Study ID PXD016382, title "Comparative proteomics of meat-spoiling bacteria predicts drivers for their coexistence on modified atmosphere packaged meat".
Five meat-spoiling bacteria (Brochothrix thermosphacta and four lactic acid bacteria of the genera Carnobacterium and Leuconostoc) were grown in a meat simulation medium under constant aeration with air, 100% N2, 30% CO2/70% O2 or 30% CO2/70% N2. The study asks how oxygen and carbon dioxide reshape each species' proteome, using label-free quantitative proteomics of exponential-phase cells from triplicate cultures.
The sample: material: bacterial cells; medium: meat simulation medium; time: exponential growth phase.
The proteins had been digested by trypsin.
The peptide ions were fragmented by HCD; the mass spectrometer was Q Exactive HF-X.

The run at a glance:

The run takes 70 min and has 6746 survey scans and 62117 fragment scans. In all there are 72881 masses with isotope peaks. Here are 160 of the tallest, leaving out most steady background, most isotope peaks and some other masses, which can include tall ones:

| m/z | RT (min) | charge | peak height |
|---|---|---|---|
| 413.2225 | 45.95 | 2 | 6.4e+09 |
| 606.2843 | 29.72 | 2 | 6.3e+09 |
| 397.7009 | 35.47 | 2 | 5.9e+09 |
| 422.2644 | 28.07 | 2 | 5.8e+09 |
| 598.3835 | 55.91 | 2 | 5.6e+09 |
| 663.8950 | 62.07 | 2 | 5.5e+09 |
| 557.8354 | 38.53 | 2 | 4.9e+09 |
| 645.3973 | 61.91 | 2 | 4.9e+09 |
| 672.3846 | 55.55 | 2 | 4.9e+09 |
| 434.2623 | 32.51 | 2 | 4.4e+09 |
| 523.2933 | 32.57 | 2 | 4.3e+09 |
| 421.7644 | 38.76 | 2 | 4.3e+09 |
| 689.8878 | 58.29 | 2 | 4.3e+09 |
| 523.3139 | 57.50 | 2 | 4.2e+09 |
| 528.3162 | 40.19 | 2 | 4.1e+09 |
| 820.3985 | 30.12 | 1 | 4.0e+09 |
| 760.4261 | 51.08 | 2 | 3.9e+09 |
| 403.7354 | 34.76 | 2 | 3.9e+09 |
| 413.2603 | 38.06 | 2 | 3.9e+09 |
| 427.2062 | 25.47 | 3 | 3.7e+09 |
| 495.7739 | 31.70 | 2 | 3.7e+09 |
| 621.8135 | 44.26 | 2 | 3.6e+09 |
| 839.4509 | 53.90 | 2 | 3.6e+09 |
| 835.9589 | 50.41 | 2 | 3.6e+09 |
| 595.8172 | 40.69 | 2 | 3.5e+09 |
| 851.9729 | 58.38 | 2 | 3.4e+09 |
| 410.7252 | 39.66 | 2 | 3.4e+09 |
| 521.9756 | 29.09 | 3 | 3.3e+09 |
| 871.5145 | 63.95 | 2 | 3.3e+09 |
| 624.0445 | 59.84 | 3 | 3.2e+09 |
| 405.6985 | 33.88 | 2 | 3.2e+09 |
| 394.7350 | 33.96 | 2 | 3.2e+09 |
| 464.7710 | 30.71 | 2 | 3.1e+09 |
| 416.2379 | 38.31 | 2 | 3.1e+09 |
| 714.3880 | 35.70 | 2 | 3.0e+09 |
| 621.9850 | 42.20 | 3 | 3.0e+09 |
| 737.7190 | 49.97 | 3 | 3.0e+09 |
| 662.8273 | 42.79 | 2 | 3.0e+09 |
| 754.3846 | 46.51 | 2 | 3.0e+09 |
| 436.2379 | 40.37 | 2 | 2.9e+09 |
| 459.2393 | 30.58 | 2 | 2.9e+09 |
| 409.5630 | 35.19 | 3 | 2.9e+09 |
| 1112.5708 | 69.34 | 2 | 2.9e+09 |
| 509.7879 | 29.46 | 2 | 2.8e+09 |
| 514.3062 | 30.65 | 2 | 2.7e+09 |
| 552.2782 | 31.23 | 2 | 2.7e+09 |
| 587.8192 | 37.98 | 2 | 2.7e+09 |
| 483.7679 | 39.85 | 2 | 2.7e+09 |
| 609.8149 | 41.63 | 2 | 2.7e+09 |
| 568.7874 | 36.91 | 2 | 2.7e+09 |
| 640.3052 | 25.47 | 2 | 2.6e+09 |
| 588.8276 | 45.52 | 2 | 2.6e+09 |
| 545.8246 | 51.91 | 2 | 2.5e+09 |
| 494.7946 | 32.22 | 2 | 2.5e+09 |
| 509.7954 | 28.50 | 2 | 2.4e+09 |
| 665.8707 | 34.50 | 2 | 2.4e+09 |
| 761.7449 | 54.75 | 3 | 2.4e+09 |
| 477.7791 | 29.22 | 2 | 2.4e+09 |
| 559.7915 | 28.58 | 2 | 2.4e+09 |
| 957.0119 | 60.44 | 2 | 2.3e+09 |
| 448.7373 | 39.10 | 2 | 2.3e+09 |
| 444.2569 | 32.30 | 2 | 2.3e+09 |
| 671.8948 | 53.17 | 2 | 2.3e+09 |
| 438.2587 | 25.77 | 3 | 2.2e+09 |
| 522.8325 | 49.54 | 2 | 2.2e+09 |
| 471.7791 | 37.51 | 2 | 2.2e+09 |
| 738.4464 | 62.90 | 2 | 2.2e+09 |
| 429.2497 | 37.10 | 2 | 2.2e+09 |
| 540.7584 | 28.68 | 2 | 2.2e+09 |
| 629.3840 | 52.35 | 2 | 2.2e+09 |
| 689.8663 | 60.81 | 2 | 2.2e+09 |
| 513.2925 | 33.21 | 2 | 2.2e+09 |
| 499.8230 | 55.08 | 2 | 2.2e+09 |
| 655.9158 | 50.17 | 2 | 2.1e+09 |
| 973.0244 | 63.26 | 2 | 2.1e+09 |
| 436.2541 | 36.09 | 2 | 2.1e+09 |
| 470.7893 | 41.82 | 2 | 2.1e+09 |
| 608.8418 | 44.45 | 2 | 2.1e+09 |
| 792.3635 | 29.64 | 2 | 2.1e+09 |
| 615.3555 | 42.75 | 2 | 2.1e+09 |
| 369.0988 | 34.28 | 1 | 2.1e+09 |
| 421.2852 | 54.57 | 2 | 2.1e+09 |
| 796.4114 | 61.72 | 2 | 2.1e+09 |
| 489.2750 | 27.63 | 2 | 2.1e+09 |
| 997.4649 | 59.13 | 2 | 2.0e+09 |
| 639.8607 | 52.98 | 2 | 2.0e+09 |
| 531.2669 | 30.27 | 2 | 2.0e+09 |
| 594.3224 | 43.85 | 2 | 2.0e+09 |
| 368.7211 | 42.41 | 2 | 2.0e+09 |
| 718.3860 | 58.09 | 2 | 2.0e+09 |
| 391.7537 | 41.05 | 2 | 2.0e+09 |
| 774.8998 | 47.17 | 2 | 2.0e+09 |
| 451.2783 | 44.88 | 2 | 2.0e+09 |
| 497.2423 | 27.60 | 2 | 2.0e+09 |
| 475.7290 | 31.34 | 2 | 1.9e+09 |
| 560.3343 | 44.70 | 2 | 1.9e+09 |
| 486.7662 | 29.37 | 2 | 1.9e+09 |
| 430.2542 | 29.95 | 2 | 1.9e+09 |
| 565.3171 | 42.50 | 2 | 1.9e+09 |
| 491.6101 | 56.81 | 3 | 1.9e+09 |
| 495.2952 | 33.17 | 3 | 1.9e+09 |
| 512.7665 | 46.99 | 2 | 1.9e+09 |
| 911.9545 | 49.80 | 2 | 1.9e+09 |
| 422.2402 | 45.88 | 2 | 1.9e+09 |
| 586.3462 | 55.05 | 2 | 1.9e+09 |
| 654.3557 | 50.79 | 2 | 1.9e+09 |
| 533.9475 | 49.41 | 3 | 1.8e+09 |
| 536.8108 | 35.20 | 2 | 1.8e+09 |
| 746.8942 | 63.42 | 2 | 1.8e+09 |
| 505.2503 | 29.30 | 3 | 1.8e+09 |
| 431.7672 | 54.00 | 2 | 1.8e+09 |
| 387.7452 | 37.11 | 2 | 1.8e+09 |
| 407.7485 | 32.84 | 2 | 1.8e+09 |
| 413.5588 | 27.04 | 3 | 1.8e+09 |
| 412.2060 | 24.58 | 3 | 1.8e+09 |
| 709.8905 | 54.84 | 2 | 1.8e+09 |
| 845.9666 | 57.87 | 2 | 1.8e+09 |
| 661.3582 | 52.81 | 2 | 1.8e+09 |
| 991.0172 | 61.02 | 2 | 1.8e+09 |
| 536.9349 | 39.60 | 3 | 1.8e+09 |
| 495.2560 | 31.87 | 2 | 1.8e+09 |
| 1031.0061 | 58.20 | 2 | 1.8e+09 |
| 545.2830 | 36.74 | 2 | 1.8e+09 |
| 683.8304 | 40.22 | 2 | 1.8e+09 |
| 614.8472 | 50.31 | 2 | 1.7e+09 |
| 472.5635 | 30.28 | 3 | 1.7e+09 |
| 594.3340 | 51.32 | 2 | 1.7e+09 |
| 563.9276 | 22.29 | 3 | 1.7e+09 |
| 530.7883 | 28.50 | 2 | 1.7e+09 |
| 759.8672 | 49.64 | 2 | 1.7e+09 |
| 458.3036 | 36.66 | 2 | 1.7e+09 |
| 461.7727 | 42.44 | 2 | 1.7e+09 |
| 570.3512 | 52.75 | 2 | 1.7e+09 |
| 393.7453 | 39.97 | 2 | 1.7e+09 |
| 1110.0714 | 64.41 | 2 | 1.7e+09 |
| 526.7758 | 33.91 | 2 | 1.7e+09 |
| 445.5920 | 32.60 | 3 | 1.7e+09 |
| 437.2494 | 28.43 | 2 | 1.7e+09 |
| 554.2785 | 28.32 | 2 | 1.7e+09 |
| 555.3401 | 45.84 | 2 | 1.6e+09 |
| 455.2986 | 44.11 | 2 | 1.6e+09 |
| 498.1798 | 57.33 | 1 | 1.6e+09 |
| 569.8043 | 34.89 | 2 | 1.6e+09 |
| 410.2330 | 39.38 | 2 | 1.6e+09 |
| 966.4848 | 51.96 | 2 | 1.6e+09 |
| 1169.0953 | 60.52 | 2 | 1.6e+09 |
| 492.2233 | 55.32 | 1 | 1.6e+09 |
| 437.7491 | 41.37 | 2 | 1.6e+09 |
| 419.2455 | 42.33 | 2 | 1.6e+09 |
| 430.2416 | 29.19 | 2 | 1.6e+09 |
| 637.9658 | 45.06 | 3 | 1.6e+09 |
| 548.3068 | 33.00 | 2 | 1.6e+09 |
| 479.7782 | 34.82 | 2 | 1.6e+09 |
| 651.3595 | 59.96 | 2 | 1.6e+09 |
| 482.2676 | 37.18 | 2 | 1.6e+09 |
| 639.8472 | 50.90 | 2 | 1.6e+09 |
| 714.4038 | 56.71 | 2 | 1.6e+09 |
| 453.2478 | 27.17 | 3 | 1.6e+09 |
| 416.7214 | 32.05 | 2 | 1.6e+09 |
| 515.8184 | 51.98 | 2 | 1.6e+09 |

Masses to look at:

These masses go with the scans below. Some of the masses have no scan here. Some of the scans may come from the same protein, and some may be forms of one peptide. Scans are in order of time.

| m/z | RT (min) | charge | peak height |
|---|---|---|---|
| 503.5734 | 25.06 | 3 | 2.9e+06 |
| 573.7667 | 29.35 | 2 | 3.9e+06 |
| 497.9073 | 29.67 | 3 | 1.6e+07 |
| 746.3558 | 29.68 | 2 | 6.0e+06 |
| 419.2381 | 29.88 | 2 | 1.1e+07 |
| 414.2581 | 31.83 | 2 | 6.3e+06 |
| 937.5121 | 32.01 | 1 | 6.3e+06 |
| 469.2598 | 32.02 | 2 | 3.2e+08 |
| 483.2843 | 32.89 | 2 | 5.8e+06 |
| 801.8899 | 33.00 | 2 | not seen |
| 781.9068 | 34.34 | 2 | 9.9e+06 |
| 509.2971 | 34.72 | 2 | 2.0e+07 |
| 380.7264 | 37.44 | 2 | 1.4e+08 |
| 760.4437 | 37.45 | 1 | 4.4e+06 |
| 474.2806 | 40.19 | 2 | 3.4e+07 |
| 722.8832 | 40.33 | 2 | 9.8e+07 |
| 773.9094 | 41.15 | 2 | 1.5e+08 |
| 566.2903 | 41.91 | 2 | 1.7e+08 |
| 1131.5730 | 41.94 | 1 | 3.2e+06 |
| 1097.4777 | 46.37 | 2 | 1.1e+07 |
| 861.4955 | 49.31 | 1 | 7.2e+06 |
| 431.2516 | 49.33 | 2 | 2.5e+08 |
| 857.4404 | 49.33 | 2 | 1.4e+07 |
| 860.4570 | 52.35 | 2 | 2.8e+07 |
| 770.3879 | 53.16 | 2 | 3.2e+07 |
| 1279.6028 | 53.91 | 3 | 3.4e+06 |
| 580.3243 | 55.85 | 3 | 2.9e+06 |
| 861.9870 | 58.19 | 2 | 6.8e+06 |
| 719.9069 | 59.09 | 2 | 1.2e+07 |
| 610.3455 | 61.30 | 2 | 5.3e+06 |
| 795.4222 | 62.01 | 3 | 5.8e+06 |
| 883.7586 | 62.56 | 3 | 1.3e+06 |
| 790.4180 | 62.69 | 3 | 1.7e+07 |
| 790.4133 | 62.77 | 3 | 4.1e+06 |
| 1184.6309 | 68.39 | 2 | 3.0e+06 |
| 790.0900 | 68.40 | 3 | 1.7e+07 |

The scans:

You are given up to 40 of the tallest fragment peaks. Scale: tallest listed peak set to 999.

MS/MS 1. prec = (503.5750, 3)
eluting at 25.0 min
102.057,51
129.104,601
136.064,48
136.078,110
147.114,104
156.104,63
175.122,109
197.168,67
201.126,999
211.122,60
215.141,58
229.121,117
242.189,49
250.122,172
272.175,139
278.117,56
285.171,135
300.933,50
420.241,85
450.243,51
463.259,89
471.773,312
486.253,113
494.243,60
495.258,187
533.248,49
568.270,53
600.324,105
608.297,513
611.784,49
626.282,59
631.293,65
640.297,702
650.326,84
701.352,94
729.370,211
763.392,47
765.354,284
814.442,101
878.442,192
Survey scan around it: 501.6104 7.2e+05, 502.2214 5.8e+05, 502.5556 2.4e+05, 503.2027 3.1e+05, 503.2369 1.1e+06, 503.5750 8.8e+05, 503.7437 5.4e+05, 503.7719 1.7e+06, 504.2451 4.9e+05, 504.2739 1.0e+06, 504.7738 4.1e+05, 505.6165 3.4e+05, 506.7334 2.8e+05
Peptide candidates:
1) DIGSASRPM(+15.99)TEGDR isolated at M+1 [60%]
2) other [40%]
Ions assigned: a2 at 201.126; y12^2 at 640.297; y12-64^2 at 608.297; b2 at 229.121; y1 at 175.122; y12-18^2 at 631.293; y10^2 at 568.270; imm E at 102.057; y11^2 at 611.784

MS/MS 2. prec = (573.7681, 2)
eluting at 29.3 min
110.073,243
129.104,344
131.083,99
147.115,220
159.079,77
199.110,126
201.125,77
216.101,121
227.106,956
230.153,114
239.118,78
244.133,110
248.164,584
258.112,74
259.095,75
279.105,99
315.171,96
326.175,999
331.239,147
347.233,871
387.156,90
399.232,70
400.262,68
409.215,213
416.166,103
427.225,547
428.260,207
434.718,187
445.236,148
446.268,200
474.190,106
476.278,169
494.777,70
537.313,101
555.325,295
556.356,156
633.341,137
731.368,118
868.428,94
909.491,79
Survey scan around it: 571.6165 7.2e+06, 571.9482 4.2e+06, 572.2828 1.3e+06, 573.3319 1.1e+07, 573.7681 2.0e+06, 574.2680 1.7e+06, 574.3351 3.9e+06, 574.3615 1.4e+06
Peptide candidates:
1) KGTSDEIHME [60%]
2) other [40%]
Ions assigned: imm H at 110.073; b8^2 at 434.718; b7 at 731.368; y3 at 416.166; y2 at 279.105; b8 at 868.428

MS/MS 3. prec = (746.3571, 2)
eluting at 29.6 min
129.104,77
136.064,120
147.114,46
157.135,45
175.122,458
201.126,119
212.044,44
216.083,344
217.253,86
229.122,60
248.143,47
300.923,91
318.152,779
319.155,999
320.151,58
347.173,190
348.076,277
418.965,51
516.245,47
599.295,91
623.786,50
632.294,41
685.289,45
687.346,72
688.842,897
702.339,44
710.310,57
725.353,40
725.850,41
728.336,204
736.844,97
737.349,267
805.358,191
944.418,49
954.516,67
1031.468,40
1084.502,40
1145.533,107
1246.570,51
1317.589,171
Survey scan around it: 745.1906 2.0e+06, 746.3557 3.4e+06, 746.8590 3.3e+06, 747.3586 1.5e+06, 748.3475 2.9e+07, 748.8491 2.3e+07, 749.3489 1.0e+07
Peptide candidates:
1) DIGSASRPMTEGDR [90%]
Ions assigned: y13^2 at 688.842; y1 at 175.122; precursor-18^2 at 737.349; y7 at 805.358; y3 at 347.173; b13 at 1317.589; a2 at 201.126; b11 at 1145.533; b7 at 687.346; b2 at 229.122; y12-17 at 1246.570; y12-17^2 at 623.786; y8-17 at 944.418; y9-17^2 at 516.245; y12^2 at 632.294; y9-17 at 1031.468

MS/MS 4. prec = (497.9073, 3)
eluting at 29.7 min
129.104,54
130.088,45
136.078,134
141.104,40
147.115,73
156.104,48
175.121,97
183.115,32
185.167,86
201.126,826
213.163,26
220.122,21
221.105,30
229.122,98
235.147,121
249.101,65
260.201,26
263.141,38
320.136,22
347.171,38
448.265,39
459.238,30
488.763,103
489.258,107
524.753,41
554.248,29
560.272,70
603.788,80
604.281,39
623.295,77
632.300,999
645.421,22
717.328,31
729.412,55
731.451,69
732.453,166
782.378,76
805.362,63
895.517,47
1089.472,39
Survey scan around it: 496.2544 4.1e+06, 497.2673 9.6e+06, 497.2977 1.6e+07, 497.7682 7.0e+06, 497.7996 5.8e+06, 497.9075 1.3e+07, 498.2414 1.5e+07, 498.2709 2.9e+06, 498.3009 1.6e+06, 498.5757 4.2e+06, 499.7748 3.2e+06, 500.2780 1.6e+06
The same neutral mass as scan 3, in a different charge state and at about the same time. Recurring here: scan 3's b2, y1, y3, y7 and y12^2.
Peptide candidates:
1) DIGSASRPMTEGDR [99%]
Ions assigned: y12^2 at 632.300; a2 at 201.126; b2 at 229.122; y1 at 175.121; y11^2 at 603.788; y12-18^2 at 623.295; y10^2 at 560.272; y7 at 805.362; y9^2 at 524.753; y3 at 347.171

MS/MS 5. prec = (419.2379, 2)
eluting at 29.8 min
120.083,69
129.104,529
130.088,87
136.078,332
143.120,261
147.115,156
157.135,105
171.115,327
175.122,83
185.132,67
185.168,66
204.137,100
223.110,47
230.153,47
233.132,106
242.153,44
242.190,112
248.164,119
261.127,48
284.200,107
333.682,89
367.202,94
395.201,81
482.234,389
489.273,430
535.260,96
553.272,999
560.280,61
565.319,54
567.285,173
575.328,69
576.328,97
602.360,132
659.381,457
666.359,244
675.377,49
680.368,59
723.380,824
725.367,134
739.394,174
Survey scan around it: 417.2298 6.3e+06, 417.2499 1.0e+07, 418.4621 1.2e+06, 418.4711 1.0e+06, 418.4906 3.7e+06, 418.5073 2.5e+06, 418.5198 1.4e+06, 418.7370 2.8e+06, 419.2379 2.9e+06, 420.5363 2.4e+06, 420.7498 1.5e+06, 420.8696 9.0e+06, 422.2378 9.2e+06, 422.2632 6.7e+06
Peptide candidates:
1) LGIASM(+15.99)TK isolated at M+1 [99%]
Ions assigned: y5 at 553.272; y7 at 723.380; y1-18 at 129.104; y7-64 at 659.381; y5-64 at 489.273; y4 at 482.234; b2 at 171.115; a2 at 143.120; y6 at 666.359; y1 at 147.115; y6-64 at 602.360; y2 at 248.164; b3 at 284.200; int(IA-28) at 157.135; y5-18 at 535.260; y6^2 at 333.682; y1-17 at 130.088; y3 at 395.201; int(IA) at 185.132; y2-18 at 230.153; int(GIA) at 242.153

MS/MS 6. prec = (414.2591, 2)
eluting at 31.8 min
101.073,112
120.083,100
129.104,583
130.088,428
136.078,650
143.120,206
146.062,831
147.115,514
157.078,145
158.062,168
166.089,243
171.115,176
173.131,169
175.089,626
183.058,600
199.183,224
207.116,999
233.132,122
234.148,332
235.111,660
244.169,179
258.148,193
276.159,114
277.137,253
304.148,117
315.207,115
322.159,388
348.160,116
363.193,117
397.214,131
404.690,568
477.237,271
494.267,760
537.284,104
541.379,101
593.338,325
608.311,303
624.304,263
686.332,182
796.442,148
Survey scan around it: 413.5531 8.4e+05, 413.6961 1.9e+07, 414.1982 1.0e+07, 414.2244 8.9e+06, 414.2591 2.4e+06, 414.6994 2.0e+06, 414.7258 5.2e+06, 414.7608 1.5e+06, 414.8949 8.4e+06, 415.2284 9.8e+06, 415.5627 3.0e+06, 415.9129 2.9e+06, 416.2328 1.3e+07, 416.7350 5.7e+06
Peptide candidates:
1) ASQLIAPK [90%]
Ions assigned: y1 at 147.115; y1-17 at 130.088; y2 at 244.169; y3 at 315.207; y5 at 541.379

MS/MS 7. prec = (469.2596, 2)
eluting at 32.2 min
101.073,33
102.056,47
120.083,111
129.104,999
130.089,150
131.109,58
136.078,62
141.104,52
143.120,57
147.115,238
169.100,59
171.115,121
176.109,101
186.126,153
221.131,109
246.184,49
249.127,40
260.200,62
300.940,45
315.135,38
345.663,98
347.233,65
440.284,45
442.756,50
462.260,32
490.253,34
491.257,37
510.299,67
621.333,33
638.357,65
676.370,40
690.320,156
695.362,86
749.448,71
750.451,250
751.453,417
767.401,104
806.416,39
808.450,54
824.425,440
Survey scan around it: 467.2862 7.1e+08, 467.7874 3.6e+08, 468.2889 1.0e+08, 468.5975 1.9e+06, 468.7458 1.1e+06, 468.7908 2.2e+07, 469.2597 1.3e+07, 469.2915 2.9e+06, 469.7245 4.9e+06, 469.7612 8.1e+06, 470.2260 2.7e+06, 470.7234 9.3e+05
Peptide candidates:
1) LGEQYTVK [99%]
Ions assigned: y1-18 at 129.104; y7 at 824.425; y1 at 147.115; y1-17 at 130.089; b2 at 171.115; y6 at 767.401; y4 at 510.299; y3 at 347.233; y5 at 638.357; imm Y at 136.078; a2 at 143.120; y2 at 246.184; imm E at 102.056; y7-18 at 806.416; int(GEQ) at 315.135; y5-17 at 621.333; imm Q at 101.073

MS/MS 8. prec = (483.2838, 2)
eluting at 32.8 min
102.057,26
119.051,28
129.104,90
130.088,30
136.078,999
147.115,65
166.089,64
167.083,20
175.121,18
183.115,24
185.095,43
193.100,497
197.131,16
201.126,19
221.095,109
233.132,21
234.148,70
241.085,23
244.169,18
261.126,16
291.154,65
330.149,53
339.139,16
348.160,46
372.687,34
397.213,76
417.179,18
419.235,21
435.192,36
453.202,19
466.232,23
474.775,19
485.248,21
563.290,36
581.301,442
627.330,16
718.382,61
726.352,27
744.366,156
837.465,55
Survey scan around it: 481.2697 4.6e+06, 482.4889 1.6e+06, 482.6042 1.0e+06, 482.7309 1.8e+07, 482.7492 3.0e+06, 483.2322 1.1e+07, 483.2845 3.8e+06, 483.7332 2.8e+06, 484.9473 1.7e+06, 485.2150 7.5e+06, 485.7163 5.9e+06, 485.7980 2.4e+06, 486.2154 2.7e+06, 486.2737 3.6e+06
Peptide candidates:
1) KPLYVSMK [80%]
2) other [20%]
Ions assigned: imm Y at 136.078; y1 at 147.115; y7 at 837.465; y3-17 at 348.160; y1-17 at 130.088; y7^2 at 419.235; y2-17 at 261.126

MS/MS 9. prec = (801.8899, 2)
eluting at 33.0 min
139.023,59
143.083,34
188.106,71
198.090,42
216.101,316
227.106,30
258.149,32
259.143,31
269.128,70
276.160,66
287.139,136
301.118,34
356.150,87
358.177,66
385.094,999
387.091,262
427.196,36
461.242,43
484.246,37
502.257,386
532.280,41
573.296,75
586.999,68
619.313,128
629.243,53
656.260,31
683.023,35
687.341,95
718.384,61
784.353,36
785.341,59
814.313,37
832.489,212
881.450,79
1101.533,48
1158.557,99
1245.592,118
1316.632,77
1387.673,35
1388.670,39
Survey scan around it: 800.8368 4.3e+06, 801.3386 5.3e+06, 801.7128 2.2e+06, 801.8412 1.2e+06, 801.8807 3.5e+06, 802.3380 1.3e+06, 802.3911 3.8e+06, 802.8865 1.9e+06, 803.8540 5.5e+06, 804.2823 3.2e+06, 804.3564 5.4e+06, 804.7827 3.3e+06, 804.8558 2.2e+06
Peptide candidates:
1) NTAASGGYYVSANAEK [90%]
Ions assigned: b2 at 216.101; b3 at 287.139; y6 at 619.313; y12 at 1245.592; y11 at 1158.557; y8 at 881.450; y13 at 1316.632; a2 at 188.106; b3-18 at 269.128; y2 at 276.160; b4 at 358.177; y7 at 718.384; y10 at 1101.533; y4 at 461.242; b2-18 at 198.090; y5 at 532.280; y14 M+1 at 1388.670; b5-18 at 427.196; y14 at 1387.673; y2-18 at 258.149; a3 at 259.143

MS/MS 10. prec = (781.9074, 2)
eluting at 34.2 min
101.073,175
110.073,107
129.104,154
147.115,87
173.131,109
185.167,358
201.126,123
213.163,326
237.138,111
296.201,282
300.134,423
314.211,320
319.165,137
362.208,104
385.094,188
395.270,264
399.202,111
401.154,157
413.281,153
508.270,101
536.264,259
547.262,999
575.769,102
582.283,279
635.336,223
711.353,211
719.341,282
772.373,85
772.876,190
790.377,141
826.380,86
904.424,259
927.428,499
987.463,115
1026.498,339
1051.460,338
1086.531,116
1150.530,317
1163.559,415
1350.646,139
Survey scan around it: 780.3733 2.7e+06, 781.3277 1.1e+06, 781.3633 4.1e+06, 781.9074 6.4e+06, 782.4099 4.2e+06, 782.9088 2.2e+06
Peptide candidates:
1) VITVVM(+15.99)NAGDGQTNK [99%]
Ions assigned: a2 at 185.167; y10 at 1051.460; b2 at 213.163; b3 at 314.211; y11 at 1150.530; y7 at 719.341; b3-18 at 296.201; b4-18 at 395.270; y9 at 904.424; imm Q at 101.073; y1-18 at 129.104; b4 at 413.281; y8 at 790.377; y13 at 1350.646; int(TV) at 201.126; y11-64 at 1086.531; y10-64 at 987.463; int(TV-28) at 173.131; y3 at 362.208; y11^2 at 575.769; y1 at 147.115; y8-18 at 772.373

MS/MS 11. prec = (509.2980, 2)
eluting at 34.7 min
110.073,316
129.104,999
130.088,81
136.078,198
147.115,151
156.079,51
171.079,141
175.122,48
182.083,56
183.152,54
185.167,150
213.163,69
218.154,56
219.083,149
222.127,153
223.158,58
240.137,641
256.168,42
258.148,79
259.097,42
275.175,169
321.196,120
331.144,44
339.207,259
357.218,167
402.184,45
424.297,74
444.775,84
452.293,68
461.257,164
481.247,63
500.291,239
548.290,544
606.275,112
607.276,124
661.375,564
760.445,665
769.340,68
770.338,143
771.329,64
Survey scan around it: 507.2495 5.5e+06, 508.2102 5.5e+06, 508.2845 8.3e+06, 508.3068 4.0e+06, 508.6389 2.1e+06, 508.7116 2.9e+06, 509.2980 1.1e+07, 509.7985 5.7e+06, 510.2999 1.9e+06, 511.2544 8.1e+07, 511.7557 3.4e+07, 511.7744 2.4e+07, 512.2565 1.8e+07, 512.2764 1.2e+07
Peptide candidates:
1) EKVISWGAK [99%]
Ions assigned: y1-18 at 129.104; y7 at 760.445; b2-18 at 240.137; y6 at 661.375; y5 at 548.290; b3-18 at 339.207; precursor-18^2 at 500.291; y3 at 275.175; b3 at 357.218; y4 at 461.257; y1 at 147.115; int(VI-28) at 185.167; y8^2 at 444.775; y1-17 at 130.088; b2 at 258.148; int(VI) at 213.163; b4-18 at 452.293; y2 at 218.154; int(SWGA) at 402.184; int(SWG) at 331.144

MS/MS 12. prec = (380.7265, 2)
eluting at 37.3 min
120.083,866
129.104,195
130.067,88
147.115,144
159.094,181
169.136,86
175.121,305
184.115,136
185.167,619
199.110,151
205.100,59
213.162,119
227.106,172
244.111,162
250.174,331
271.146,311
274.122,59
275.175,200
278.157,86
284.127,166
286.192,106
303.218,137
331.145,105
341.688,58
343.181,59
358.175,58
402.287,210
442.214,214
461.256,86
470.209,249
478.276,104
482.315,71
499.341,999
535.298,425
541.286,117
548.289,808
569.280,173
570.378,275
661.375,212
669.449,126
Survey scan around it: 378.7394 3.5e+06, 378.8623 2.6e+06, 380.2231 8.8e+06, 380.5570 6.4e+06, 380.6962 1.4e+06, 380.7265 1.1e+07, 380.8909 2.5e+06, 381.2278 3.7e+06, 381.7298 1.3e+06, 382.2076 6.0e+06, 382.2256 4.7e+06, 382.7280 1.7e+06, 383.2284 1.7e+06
Relative to scan 11, this peptide measures about 257.14 Da lighter. The peaks in common include that scan's y1, y3, y4, y5 and y6.
Peptide candidates:
1) VISWGAK [99%]
Ions assigned: y5 at 548.289; a2 at 185.167; y6 at 661.375; y3 at 275.175; y1-18 at 129.104; imm W at 159.094; y1 at 147.115; b2 at 213.162; int(SWG) at 331.145; y4 at 461.256

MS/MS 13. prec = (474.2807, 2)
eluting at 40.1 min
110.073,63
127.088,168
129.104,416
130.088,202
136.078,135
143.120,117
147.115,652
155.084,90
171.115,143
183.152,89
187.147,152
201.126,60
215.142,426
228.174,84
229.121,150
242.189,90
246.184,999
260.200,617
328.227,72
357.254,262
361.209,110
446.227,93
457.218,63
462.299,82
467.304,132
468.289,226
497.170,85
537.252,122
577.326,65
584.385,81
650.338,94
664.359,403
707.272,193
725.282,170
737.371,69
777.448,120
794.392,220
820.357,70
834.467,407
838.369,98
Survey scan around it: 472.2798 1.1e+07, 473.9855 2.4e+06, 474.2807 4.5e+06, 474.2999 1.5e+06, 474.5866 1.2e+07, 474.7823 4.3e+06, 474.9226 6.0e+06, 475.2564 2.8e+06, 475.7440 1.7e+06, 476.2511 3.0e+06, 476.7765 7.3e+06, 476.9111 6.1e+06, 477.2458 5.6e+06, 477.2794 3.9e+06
Peptide candidates:
1) LGISDTTIK [99%]
Ions assigned: y1 at 147.115; y2 at 260.200; y1-18 at 129.104; y8 at 834.467; y6 at 664.359; y1-17 at 130.088; b2 at 171.115; y7 at 777.448; a2 at 143.120; y2-18 at 242.189; y4 at 462.299; y5 at 577.326
Further peaks fit a co-eluting peptide: EVHEDDLVQPLK (3+, m/z 474.59): b2 at 229.121; y3 at 357.254; y5 at 584.385; b6 at 725.282; b7 at 838.369

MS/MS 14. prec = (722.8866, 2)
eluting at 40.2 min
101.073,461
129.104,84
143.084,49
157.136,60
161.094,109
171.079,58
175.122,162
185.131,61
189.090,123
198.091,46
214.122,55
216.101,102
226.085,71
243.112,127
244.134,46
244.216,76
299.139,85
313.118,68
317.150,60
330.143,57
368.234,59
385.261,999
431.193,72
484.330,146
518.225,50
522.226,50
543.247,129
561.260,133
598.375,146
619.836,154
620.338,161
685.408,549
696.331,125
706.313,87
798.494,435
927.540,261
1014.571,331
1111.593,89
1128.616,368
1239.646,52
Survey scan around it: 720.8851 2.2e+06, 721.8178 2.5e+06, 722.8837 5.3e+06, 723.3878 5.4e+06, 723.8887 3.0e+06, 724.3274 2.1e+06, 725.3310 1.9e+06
Peptide candidates:
1) TSQNSELSNVPLR [99%]
Ions assigned: y3 at 385.261; y6 at 685.408; imm Q at 101.073; y7 at 798.494; y10 at 1128.616; y9 at 1014.571; y8 at 927.540; y1 at 175.122; y11-18^2 M+1 at 620.338; y11-18^2 at 619.836; y4 at 484.330; y5 at 598.375; int(QN) at 243.112; b2 at 189.090; a2 at 161.094; int(SQ) at 216.101; y10-17 at 1111.593; b3-18 at 299.139; b4 at 431.193; b3 at 317.150; y3-17 at 368.234; b2-18 at 171.079; int(SQN) at 330.143; int(NV) at 214.122; y11-17 at 1239.646; b5 at 518.225; int(SQ-18) at 198.091

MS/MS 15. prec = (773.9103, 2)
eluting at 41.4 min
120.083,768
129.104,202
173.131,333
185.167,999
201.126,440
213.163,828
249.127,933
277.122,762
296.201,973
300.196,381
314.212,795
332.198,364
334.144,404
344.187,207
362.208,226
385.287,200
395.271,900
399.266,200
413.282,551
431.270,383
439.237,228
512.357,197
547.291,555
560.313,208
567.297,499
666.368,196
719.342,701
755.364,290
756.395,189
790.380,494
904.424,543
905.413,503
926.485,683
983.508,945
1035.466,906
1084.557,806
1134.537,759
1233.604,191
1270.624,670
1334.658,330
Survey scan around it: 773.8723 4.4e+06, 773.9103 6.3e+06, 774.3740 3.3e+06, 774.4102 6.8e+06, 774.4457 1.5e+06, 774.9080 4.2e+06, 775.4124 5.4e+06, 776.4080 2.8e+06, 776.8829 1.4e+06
Compared with scan 10, this peptide measures about 15.99 Da lighter. The peaks in common include that scan's b2, b3, b4, y3, y7, y8 and y9. Moved by the same mass: scan 10's y10 to 1035.466, y11 to 1134.537, y13 to 1334.658.
Peptide candidates:
1) VITVVMNAGDGQTNK [99%]
Ions assigned: a2 at 185.167; b3-18 at 296.201; b10-17 at 983.508; y10 at 1035.466; b4-18 at 395.271; b2 at 213.163; b3 at 314.212; y11 at 1134.537; y7 at 719.342; y5 at 547.291; b4 at 413.282; y9 at 904.424; y8 at 790.380; int(TV) at 201.126; int(TVV) at 300.196; int(TV-28) at 173.131; y13 at 1334.658; y3 at 362.208; y1-18 at 129.104; a4 at 385.287; b5 at 512.357; y12 at 1233.604
Further peaks fit a co-eluting peptide: FEGETGPYVQYTR (2+, m/z 773.88): b2 at 277.122; b3 at 334.144; y3 at 439.237; y4 at 567.297; y5 at 666.368; y7 at 926.485; y9 at 1084.557; y11 at 1270.624

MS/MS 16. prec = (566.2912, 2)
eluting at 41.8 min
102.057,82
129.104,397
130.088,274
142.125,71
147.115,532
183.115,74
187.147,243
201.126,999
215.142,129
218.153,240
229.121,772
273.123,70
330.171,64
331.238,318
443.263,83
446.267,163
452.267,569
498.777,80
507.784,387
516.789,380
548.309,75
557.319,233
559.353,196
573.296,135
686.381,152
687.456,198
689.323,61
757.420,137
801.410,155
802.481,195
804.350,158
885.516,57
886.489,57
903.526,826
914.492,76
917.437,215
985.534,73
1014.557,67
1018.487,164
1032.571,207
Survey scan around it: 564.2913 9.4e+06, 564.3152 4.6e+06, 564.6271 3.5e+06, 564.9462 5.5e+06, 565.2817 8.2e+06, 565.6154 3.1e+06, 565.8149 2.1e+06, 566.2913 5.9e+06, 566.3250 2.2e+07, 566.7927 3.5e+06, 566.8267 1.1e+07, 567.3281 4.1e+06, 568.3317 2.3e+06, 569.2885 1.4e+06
Peptide candidates:
1) ITIDEYSYK [99%]
Ions assigned: y1 at 147.115; y1-18 at 129.104; y1-17 at 130.088; a2 at 187.147; y7 at 917.437; y8 at 1018.487; y6 at 804.350; b2 at 215.142; imm E at 102.057; y5 at 689.323

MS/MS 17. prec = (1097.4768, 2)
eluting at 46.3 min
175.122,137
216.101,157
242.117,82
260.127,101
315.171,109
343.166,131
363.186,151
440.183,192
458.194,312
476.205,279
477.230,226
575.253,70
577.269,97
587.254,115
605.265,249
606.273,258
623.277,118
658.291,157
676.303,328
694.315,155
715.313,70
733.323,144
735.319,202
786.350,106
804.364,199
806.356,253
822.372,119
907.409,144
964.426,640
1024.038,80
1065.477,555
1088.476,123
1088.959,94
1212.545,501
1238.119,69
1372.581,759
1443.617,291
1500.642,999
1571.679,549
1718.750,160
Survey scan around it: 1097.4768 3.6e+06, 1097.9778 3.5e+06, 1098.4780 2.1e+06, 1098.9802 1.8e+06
Peptide candidates:
1) TGTTDFAGAC(+57.02)FTGTAEENGMR [99%]
Ions assigned: y14 at 1500.642; y12 at 1372.581; y9 at 964.426; y10 at 1065.477; y15 at 1571.679; y11 at 1212.545; b7-18 at 676.303; b5-18 at 458.194; y13 at 1443.617; b5 at 476.205; y5 at 606.273; y7 at 806.356; b6-18 at 605.265; y4 at 477.230; y6 at 735.319; b9-18 at 804.364; y16 at 1718.750; b7 at 694.315; y3 at 363.186; b8-18 at 733.323; y8 at 907.409; y1 at 175.122; b4-18 at 343.166; precursor-18^2 at 1088.476; b9 at 822.372; b6 at 623.277; y15^2 at 786.350; b3 at 260.127; precursor-17^2 at 1088.959; b3-18 at 242.117

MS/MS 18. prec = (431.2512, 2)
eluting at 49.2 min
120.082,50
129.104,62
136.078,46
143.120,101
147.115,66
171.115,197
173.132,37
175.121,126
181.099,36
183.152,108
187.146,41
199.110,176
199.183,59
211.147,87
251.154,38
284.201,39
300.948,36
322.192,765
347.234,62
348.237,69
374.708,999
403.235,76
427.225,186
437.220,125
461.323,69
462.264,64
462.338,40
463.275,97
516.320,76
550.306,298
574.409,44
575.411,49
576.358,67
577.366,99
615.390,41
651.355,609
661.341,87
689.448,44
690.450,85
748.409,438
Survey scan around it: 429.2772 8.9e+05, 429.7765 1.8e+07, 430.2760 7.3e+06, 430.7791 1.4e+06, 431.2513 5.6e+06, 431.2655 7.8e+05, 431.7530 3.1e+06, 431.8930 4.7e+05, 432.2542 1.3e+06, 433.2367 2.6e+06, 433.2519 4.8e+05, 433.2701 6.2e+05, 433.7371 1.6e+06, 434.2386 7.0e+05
Peptide candidates:
1) IPTLDFR [99%]
Ions assigned: y6^2 at 374.708; y2 at 322.192; y5 at 651.355; y6 at 748.409; y4 at 550.306; int(PT-28) at 171.115; int(PTLD) at 427.225; int(PT) at 199.110; y1 at 175.121; y3 at 437.220; a2 at 183.152; b2 at 211.147; imm F at 120.082; a3 at 284.201; int(PT-18) at 181.099

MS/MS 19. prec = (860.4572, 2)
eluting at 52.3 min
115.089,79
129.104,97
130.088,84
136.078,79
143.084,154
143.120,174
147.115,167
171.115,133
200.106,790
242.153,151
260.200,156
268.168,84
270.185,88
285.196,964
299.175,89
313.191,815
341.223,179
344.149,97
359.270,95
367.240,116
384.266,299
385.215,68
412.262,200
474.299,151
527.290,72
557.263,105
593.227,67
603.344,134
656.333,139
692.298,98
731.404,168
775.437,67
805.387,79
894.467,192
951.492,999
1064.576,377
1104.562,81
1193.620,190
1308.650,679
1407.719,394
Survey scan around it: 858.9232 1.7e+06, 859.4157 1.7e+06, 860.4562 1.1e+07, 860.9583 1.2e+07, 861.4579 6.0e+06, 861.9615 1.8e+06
Peptide candidates:
1) AAGLVDEIGYQEDVIK [99%]
Ions assigned: y8 at 951.492; a4 at 285.196; b4 at 313.191; b3 at 200.106; y11 at 1308.650; y12 at 1407.719; y9 at 1064.576; a5 at 384.266; b5 at 412.262; y7 at 894.467; y10 at 1193.620; int(AGLV) at 341.223; int(GL-28) at 143.120; y6 at 731.404; y1 at 147.115; y2 at 260.200; b2 at 143.084; int(AGL) at 242.153; y4 at 474.299; b7 at 656.333; y5 at 603.344; int(GL) at 171.115; y1-18 at 129.104; int(VDE) at 344.149; y3 at 359.270; int(GLV) at 270.185; y1-17 at 130.088; a2 at 115.089; imm Y at 136.078; b6 at 527.290; int(GLVD) at 385.215

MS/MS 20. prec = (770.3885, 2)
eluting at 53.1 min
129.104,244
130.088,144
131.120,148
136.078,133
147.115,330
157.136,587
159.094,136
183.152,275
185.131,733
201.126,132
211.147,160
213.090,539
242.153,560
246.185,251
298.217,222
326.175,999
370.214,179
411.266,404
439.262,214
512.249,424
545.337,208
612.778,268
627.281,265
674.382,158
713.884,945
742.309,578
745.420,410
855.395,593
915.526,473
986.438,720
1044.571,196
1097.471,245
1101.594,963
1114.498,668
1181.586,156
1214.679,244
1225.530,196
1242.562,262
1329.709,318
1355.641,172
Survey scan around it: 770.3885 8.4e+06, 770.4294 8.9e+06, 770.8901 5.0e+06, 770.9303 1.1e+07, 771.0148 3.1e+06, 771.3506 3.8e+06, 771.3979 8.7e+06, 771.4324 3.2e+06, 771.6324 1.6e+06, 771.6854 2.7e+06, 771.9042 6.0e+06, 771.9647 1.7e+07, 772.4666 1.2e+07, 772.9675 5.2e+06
Peptide candidates:
1) AILQQMIDDSYSR [99%]
Ions assigned: b2 at 185.131; y8 at 986.438; y9 at 1114.498; y7 at 855.395; a2 at 157.136; y6 at 742.309; int(LQ) at 242.153; y4 at 512.249; y10-18^2 at 612.778; y5 at 627.281; y10 at 1242.562; y9-17 at 1097.471; b3 at 298.217; y10-17 at 1225.530; int(LQQ) at 370.214; y11 at 1355.641; imm Y at 136.078
Further peaks fit a co-eluting peptide: LPDIGEGIAEGEIVK (2+, m/z 770.43): y1 at 147.115; b2 at 211.147; y2 at 246.185; b3 at 326.175; b4 at 439.262; y5 at 545.337; y6 at 674.382; y7 at 745.420; y9 at 915.526; y10 at 1044.571; y11 at 1101.594; b12 at 1181.586; y12 at 1214.679; y13 at 1329.709

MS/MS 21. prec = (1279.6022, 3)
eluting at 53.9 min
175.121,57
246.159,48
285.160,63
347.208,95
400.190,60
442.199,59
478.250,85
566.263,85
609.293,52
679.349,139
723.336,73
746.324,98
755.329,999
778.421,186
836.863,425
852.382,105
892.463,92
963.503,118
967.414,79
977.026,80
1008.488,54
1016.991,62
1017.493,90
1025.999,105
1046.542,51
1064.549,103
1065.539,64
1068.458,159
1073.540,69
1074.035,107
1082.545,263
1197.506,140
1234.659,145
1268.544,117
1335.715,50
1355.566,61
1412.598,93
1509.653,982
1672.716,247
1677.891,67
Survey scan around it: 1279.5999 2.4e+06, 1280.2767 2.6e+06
Peptide candidates:
1) AEDIHLVNATGLTNSDLN(+0.98)GNIYPGSAETDENMMTAR isolated at M+1 [75%]
2) AEDIHLVNATGLTN(+0.98)SDLNGNIYPGSAETDENMMTAR isolated at M+1 [10%]
3) AEDIHLVNATGLTNSDLNGN(+0.98)IYPGSAETDENMMTAR isolated at M+1 [5%]
Ions assigned, assuming the first: y14^2 at 755.329; y14 at 1509.653; y15^2 at 836.863; b21^2 at 1082.545; y15 at 1672.716; b7 at 778.421; y9 at 1068.458; b12 at 1234.659; y10 at 1197.506; b6 at 679.349; b9 at 963.503; y11 at 1268.544; b21-17^2 at 1074.035; b20^2 at 1025.999; y7 at 852.382; b10 at 1064.549; y14-18^2 at 746.324; y3 at 347.208; y13 at 1412.598; b8 at 892.463; b20-17^2 at 1017.493; b5 at 566.263; y4 at 478.250; y8 at 967.414; y6 at 723.336; b21-18^2 at 1073.540; int(VNA) at 285.160; b20-18^2 at 1016.991; y12 at 1355.566; int(LN(+0.98)GN) at 400.190; int(PGSAE) at 442.199; y1 at 175.121; y5 at 609.293; b10-18 at 1046.542; b13 at 1335.715; y2 at 246.159

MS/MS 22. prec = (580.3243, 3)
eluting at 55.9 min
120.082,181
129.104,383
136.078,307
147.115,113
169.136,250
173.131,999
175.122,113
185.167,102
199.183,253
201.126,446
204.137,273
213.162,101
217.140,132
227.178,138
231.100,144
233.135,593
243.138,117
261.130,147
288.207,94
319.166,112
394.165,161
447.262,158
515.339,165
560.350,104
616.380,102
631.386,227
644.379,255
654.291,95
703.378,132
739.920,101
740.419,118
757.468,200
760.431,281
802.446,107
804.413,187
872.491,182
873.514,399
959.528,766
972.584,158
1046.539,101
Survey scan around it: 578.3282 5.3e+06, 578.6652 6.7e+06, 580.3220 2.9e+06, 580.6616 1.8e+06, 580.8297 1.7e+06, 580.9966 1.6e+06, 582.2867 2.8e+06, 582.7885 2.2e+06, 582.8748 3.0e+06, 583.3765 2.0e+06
Peptide candidates:
1) M(+15.99)ITEYLVLEAIKDGK [99%]
Ions assigned: a2 at 233.135; y8 at 873.514; y1-18 at 129.104; imm Y at 136.078; y7 at 760.431; y2 at 204.137; y6 at 631.386; int(TEY) at 394.165; y4 at 447.262; y9 at 972.584; b2 at 261.130; b6-64 at 703.378; y13^2 M+1 at 740.419; y1 at 147.115; y3 at 319.166; b7-64 at 802.446; y5 at 560.350; y13^2 at 739.920; b5 at 654.291

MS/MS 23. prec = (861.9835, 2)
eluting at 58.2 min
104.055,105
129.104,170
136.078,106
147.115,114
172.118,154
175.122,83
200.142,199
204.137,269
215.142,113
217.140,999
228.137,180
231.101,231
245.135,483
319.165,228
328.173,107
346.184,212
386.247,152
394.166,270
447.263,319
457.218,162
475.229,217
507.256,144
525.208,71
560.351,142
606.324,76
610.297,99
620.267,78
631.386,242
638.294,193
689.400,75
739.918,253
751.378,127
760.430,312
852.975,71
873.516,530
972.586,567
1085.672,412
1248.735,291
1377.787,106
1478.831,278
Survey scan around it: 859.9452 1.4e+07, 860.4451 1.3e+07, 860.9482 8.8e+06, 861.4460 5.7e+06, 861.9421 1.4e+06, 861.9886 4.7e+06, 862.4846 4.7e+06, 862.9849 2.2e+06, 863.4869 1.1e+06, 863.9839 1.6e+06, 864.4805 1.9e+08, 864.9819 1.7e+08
Against scan 22, the neutral mass is about 16.00 Da lighter. Shared peaks include scan 22's y3, y4, y5, y6, y7, y8, y9 and y13^2. Shifted by that mass: that scan's b2 to 245.135, b5 to 638.294.
Peptide candidates:
1) MITEYLVLEAIKDGK [99%]
Ions assigned: a2 at 217.140; y9 at 972.586; y8 at 873.516; b2 at 245.135; y10 at 1085.672; y4 at 447.263; y7 at 760.430; y11 at 1248.735; y13 at 1478.831; int(TEY) at 394.166; y2 at 204.137; y13^2 at 739.918; y6 at 631.386; int(TE) at 231.101; y3 at 319.165; b4 at 475.229; b3 at 346.184; b5 at 638.294; y1-18 at 129.104; b4-18 at 457.218; int(ITEY) at 507.256; y5 at 560.351; b6 at 751.378; y1 at 147.115; int(IT) at 215.142; b3-18 at 328.173; y12 at 1377.787; imm Y at 136.078; imm M at 104.055; a5 at 610.297; y12^2 at 689.400; precursor-18^2 at 852.975

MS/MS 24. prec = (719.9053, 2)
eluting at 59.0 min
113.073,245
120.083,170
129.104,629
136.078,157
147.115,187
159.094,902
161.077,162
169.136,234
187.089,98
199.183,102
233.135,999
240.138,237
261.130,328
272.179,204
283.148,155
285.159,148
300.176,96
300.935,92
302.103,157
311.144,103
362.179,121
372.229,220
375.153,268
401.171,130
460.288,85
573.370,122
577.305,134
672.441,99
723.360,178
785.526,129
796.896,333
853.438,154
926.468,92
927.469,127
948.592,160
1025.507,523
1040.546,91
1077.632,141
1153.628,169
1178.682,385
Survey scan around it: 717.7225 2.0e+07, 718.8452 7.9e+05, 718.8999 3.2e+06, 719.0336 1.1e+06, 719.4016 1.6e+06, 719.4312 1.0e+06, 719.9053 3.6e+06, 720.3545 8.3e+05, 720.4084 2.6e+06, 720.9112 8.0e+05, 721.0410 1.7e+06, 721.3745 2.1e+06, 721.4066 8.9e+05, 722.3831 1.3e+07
Against scan 22, this peptide measures about 300.16 Da lighter. Recurring here: scan 22's b2 and y1. Moved by the same mass: scan 22's y7 to 460.288 (y4 here), y8 to 573.370 (y5 here), y9 to 672.441 (y6 here).
Peptide candidates:
1) M(+15.99)ITEYLVLEAIK [99%]
Ions assigned: a2 at 233.135; y1-18 at 129.104; y10 at 1178.682; b2 at 261.130; y1 at 147.115; y8 at 948.592; imm Y at 136.078; y9 at 1077.632; y7 at 785.526; y5 at 573.370; b3 at 362.179; y6 at 672.441; y4 at 460.288

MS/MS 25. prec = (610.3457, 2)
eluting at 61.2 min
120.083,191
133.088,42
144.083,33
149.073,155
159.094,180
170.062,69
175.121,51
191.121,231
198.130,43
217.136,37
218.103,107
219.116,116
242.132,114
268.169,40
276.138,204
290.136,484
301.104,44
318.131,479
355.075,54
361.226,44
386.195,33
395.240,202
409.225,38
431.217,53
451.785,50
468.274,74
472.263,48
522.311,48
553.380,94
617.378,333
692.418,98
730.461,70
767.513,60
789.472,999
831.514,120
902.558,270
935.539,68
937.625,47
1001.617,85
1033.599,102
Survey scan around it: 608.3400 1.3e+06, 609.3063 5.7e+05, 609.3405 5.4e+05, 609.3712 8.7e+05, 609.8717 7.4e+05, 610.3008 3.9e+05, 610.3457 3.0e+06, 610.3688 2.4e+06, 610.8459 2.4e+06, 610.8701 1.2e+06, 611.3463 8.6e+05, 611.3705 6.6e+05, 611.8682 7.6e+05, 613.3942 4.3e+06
Peptide candidates:
1) WMLPGLIYAR [99%]
Ions assigned: y7 at 789.472; a2 at 290.136; b2 at 318.131; y8 at 902.558; y7^2 at 395.240; imm W at 159.094; y9 at 1033.599; y6 at 692.418; b3 at 431.217; y1 at 175.121; y8^2 at 451.785; y4 at 522.311; int(LPG) at 268.169; y3 at 409.225

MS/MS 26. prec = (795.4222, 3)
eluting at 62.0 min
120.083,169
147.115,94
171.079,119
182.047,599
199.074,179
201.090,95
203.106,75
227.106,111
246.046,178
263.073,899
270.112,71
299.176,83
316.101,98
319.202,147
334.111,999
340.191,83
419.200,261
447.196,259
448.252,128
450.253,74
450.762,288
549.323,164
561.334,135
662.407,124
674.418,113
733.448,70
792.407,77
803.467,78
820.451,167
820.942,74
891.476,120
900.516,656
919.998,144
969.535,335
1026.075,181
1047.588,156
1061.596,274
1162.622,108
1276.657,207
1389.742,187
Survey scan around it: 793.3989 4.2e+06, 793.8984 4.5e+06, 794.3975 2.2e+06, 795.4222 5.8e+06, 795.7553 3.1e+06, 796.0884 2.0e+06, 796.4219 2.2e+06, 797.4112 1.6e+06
Peptide candidates:
1) DM(+15.99)AIVAQHLLNDFPEIIETAK [99%]
Ions assigned: b3 at 334.111; b2 at 263.073; y8 at 900.516; y17^2 at 969.535; y8^2 at 450.762; y19^2 at 1061.596; a4 at 419.200; b4 at 447.196; y11 at 1276.657; y12 at 1389.742; y18^2 at 1026.075; b2-64 at 199.074; imm F at 120.083; y14^2 at 820.451; y9 at 1047.588; y3 at 319.202; y16^2 at 919.998; y5 at 561.334; y6 at 674.418; int(PE) at 227.106; y10 at 1162.622; b3-18 at 316.101; y1 at 147.115; int(VAQ) at 299.176; int(PEI) at 340.191; y7 at 803.467; int(AQHL) at 450.253; b3-64 at 270.112

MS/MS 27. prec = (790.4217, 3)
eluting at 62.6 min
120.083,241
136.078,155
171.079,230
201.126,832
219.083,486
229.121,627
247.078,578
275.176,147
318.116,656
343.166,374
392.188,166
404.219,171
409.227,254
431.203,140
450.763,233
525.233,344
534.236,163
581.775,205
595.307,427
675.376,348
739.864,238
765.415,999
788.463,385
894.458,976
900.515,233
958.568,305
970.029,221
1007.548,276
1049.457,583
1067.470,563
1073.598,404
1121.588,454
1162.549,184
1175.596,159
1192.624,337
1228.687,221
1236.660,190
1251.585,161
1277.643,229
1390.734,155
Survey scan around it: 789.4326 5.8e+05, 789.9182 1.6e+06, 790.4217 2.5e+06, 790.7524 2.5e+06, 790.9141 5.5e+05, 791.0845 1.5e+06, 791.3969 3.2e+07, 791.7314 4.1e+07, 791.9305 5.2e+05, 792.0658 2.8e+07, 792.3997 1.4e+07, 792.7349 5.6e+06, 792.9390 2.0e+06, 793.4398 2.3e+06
Peptide candidates:
1) DMAIVAQHLLN(+0.98)DFPEIIETAK [85%]
2) other [15%]
Ions assigned: y2-17 at 201.126; b3 at 318.116; b2 at 247.078; a2 at 219.083; b11-18^2 at 595.307; imm F at 120.083; y8^2 at 450.763; y8 at 900.515; y11 at 1277.643; y17^2 at 970.029; y12 at 1390.734; b4 at 431.203

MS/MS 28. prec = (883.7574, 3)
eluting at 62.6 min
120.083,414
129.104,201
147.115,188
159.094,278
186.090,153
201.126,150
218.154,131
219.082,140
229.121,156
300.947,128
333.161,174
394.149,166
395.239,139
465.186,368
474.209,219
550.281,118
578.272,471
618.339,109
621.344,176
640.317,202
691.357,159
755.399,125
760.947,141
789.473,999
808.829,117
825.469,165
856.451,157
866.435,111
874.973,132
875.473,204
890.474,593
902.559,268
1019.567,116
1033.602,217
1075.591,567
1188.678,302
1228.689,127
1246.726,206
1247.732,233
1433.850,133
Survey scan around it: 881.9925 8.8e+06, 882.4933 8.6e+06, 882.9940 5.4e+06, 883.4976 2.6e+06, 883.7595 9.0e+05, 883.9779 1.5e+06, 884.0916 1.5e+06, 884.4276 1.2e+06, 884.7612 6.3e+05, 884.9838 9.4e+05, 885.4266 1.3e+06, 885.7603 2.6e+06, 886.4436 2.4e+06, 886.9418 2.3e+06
Relative to scan 25, this peptide measures about 1429.57 Da heavier. Shared peaks include that scan's y7, y7^2, y8 and y9.
Peptide candidates:
1) GTSDEIHM(+15.99)ENWNWMLPGLIYAR [60%]
2) other [40%]
Ions assigned: y7 at 789.473; imm W at 159.094; y8 at 902.559; y9 at 1033.602; y7^2 at 395.239; b13^2 at 808.829

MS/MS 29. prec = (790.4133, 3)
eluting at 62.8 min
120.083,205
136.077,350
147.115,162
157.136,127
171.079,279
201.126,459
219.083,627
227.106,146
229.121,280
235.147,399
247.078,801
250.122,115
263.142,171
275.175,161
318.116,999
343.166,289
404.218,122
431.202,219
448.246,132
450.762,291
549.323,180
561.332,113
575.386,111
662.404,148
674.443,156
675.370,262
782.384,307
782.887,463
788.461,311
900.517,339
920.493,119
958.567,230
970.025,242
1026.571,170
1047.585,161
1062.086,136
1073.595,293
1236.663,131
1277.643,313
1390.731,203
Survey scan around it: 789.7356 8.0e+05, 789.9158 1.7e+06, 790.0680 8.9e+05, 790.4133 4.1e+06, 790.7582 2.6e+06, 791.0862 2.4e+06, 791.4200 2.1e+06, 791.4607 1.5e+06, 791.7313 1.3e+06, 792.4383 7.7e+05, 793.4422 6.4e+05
The same precursor as scan 27 and at about the same time. Shared peaks include that scan's b2, b3, b4, y8, y8^2, y11, y12 and y17^2.
Peptide candidates:
1) DMAIVAQHLLN(+0.98)DFPEIIETAK [98%]
Ions assigned: b3 at 318.116; b2 at 247.078; a2 at 219.083; y2-17 at 201.126; y8 at 900.517; y11 at 1277.643; y8^2 at 450.762; int(LN(+0.98)) at 229.121; y17^2 at 970.025; b4 at 431.202; imm F at 120.083; y12 at 1390.731; y18^2 at 1026.571; y1 at 147.115; y9 at 1047.585; int(PE) at 227.106; y19^2 at 1062.086; y4 at 448.246; y16^2 at 920.493; y5 at 561.332

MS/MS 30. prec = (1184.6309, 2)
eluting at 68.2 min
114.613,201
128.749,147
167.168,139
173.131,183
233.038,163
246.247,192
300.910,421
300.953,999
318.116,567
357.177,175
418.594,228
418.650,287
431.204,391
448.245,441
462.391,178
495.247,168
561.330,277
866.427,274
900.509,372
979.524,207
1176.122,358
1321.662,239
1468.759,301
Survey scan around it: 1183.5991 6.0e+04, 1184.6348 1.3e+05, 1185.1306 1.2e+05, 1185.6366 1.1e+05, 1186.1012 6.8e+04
Against scan 29, the neutral mass is about 0.97 Da lighter. The peaks in common include that scan's b3, b4, y4, y5 and y8.
Peptide candidates:
1) DMAIVAQHLLNDFPEIIETAK [90%]
Ions assigned: b3 at 318.116; y4 at 448.245; b4 at 431.204; y8 at 900.509; precursor-17^2 at 1176.122; b13 at 1468.759; y5 at 561.330; b8 at 866.427; b12 at 1321.662; b9 at 979.524

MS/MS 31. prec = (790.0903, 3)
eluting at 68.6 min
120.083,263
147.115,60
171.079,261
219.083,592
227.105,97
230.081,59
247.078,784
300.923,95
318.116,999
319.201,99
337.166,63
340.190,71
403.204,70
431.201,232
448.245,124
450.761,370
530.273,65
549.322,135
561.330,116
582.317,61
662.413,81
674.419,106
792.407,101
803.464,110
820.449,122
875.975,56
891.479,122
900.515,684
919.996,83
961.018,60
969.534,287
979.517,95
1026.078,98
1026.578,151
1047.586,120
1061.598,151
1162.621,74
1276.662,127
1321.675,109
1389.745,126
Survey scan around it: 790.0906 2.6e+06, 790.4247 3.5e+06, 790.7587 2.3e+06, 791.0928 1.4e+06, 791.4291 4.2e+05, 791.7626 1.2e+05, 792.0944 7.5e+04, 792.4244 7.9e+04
Same neutral mass as scan 30, in a different charge state and at about the same time. The peaks in common include scan 30's b3, b4, b9, b12, y4, y5 and y8.
Peptide candidates:
1) DMAIVAQHLLNDFPEIIETAK [99%]
Ions assigned: b3 at 318.116; b2 at 247.078; y8 at 900.515; a2 at 219.083; y8^2 at 450.761; y17^2 at 969.534; imm F at 120.083; b4 at 431.201; y19^2 at 1061.598; y18^2 M+1 at 1026.578; y11 at 1276.662; y12 at 1389.745; y4 at 448.245; y14^2 at 820.449; y9 at 1047.586; y5 at 561.330; y7 at 803.464; b12 at 1321.675; y6 at 674.419; y3 at 319.201; y18^2 at 1026.078; int(PE) at 227.105; b9 at 979.517; y16^2 at 919.996; y10 at 1162.621; int(PEI) at 340.190; a4 at 403.204; b5 at 530.273; int(AQH) at 337.166; int(PEIIE) at 582.317; y1 at 147.115; y17-17^2 at 961.018; int(ND) at 230.081

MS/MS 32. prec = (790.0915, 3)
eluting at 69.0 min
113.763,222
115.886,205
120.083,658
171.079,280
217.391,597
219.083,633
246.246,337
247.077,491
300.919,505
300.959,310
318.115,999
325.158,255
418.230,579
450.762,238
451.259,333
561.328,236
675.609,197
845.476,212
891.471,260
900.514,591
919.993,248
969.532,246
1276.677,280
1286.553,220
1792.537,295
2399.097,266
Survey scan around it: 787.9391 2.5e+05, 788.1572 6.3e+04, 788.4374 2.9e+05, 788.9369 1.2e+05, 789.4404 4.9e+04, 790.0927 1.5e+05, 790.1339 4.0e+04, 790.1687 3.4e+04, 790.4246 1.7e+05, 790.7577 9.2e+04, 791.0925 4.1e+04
The same precursor as scan 31 and at about the same time. Shared peaks include that scan's b2, b3, y5, y8, y8^2, y16^2 and y17^2.
Peptide candidates:
1) DMAIVAQHLLNDFPEIIETAK [90%]
Ions assigned: b3 at 318.115; imm F at 120.083; a2 at 219.083; y8 at 900.514; b2 at 247.077; y16^2 at 919.993; y17^2 at 969.532; y8^2 at 450.762; y5 at 561.328

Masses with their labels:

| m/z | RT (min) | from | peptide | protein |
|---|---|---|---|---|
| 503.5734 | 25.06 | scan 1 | DIGSASRPM(+15.99)TEGDR isolated at M+1 (uncertain) | sppA, if the peptide is right |
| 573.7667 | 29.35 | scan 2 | KGTSDEIHME (uncertain) | serine-type D-Ala-D-Ala carboxypeptidase (A0A2R8A463), if the peptide is right |
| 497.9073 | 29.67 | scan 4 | DIGSASRPMTEGDR | sppA |
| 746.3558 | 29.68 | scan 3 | DIGSASRPMTEGDR | sppA |
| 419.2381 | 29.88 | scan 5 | LGIASM(+15.99)TK isolated at M+1 | serine-type D-Ala-D-Ala carboxypeptidase (A0A2R8A463) |
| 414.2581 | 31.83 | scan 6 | ASQLIAPK | sppA |
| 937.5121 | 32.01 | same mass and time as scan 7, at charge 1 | LGEQYTVK | serine-type D-Ala-D-Ala carboxypeptidase (A0A2R8A463) |
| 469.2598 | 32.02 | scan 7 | LGEQYTVK | serine-type D-Ala-D-Ala carboxypeptidase (A0A2R8A463) |
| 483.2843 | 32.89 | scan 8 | KPLYVSMK (uncertain) | sppA, if the peptide is right |
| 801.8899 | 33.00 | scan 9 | NTAASGGYYVSANAEK | sppA |
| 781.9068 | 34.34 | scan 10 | VITVVM(+15.99)NAGDGQTNK | serine-type D-Ala-D-Ala carboxypeptidase (A0A2R8A463) |
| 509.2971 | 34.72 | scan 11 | EKVISWGAK | serine-type D-Ala-D-Ala carboxypeptidase (A0A2R8A463) |
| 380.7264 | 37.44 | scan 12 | VISWGAK | serine-type D-Ala-D-Ala carboxypeptidase (A0A2R8A463) |
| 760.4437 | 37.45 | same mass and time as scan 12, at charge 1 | VISWGAK | serine-type D-Ala-D-Ala carboxypeptidase (A0A2R8A463) |
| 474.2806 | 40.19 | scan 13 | LGISDTTIK | sppA |
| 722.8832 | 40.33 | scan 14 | TSQNSELSNVPLR | serine-type D-Ala-D-Ala carboxypeptidase (A0A2R8A463) |
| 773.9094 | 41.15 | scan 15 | VITVVMNAGDGQTNK | serine-type D-Ala-D-Ala carboxypeptidase (A0A2R8A463) |
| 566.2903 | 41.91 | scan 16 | ITIDEYSYK | serine-type D-Ala-D-Ala carboxypeptidase (A0A2R8A463) |
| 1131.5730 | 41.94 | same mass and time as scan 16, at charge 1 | ITIDEYSYK | serine-type D-Ala-D-Ala carboxypeptidase (A0A2R8A463) |
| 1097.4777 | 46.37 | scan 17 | TGTTDFAGAC(+57.02)FTGTAEENGMR | serine-type D-Ala-D-Ala carboxypeptidase (A0A2R8A463) |
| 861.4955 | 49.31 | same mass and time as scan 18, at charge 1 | IPTLDFR | serine-type D-Ala-D-Ala carboxypeptidase (A0A2R8A463) |
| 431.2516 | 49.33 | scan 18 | IPTLDFR | serine-type D-Ala-D-Ala carboxypeptidase (A0A2R8A463) |
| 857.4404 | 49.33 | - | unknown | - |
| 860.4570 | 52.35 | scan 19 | AAGLVDEIGYQEDVIK | sppA |
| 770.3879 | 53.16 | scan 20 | AILQQMIDDSYSR | sppA |
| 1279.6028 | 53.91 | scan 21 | AEDIHLVNATGLTNSDLN(+0.98)GNIYPGSAETDENMMTAR isolated at M+1 (uncertain) | serine-type D-Ala-D-Ala carboxypeptidase (A0A2R8A463) |
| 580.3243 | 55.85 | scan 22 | M(+15.99)ITEYLVLEAIKDGK | serine-type D-Ala-D-Ala carboxypeptidase (A0A2R8A463) |
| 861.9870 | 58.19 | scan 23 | MITEYLVLEAIKDGK | serine-type D-Ala-D-Ala carboxypeptidase (A0A2R8A463) |
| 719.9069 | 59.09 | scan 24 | M(+15.99)ITEYLVLEAIK | serine-type D-Ala-D-Ala carboxypeptidase (A0A2R8A463) |
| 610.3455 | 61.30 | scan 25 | WMLPGLIYAR | serine-type D-Ala-D-Ala carboxypeptidase (A0A2R8A463) |
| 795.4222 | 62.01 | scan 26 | DM(+15.99)AIVAQHLLNDFPEIIETAK | serine-type D-Ala-D-Ala carboxypeptidase (A0A2R8A463) |
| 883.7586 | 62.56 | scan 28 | GTSDEIHM(+15.99)ENWNWMLPGLIYAR (uncertain) | serine-type D-Ala-D-Ala carboxypeptidase (A0A2R8A463), if the peptide is right |
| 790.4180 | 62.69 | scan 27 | DMAIVAQHLLN(+0.98)DFPEIIETAK | serine-type D-Ala-D-Ala carboxypeptidase (A0A2R8A463) |
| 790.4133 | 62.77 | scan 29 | DMAIVAQHLLN(+0.98)DFPEIIETAK | serine-type D-Ala-D-Ala carboxypeptidase (A0A2R8A463) |
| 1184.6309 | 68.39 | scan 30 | DMAIVAQHLLNDFPEIIETAK | serine-type D-Ala-D-Ala carboxypeptidase (A0A2R8A463) |
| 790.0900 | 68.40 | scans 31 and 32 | DMAIVAQHLLNDFPEIIETAK | serine-type D-Ala-D-Ala carboxypeptidase (A0A2R8A463) |

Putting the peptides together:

- Scans 3, 4, 6, 9, 13, 19 and 20: 6 peptides of Signal peptide peptidase SppA (sppA, A0A2R7ZZX1). These scans cover residues 148-163, 191-199, 205-231, 263-278 and 309-316 of its 345 residues. Scans 1 and 8 may belong here too.
- Scans 5, 7, 10, 11, 12, 14, 15, 16, 17, 18, 21, 22, 23, 24, 25, 26, 27, 29, 30, 31 and 32: 14 peptides of serine-type D-Ala-D-Ala carboxypeptidase (CKN69_02330, A0A2R8A463). These scans cover residues 64-86, 93-122, 157-229, 243-252 and 260-295 of its 441 residues. Scans 2 and 28 may belong here too.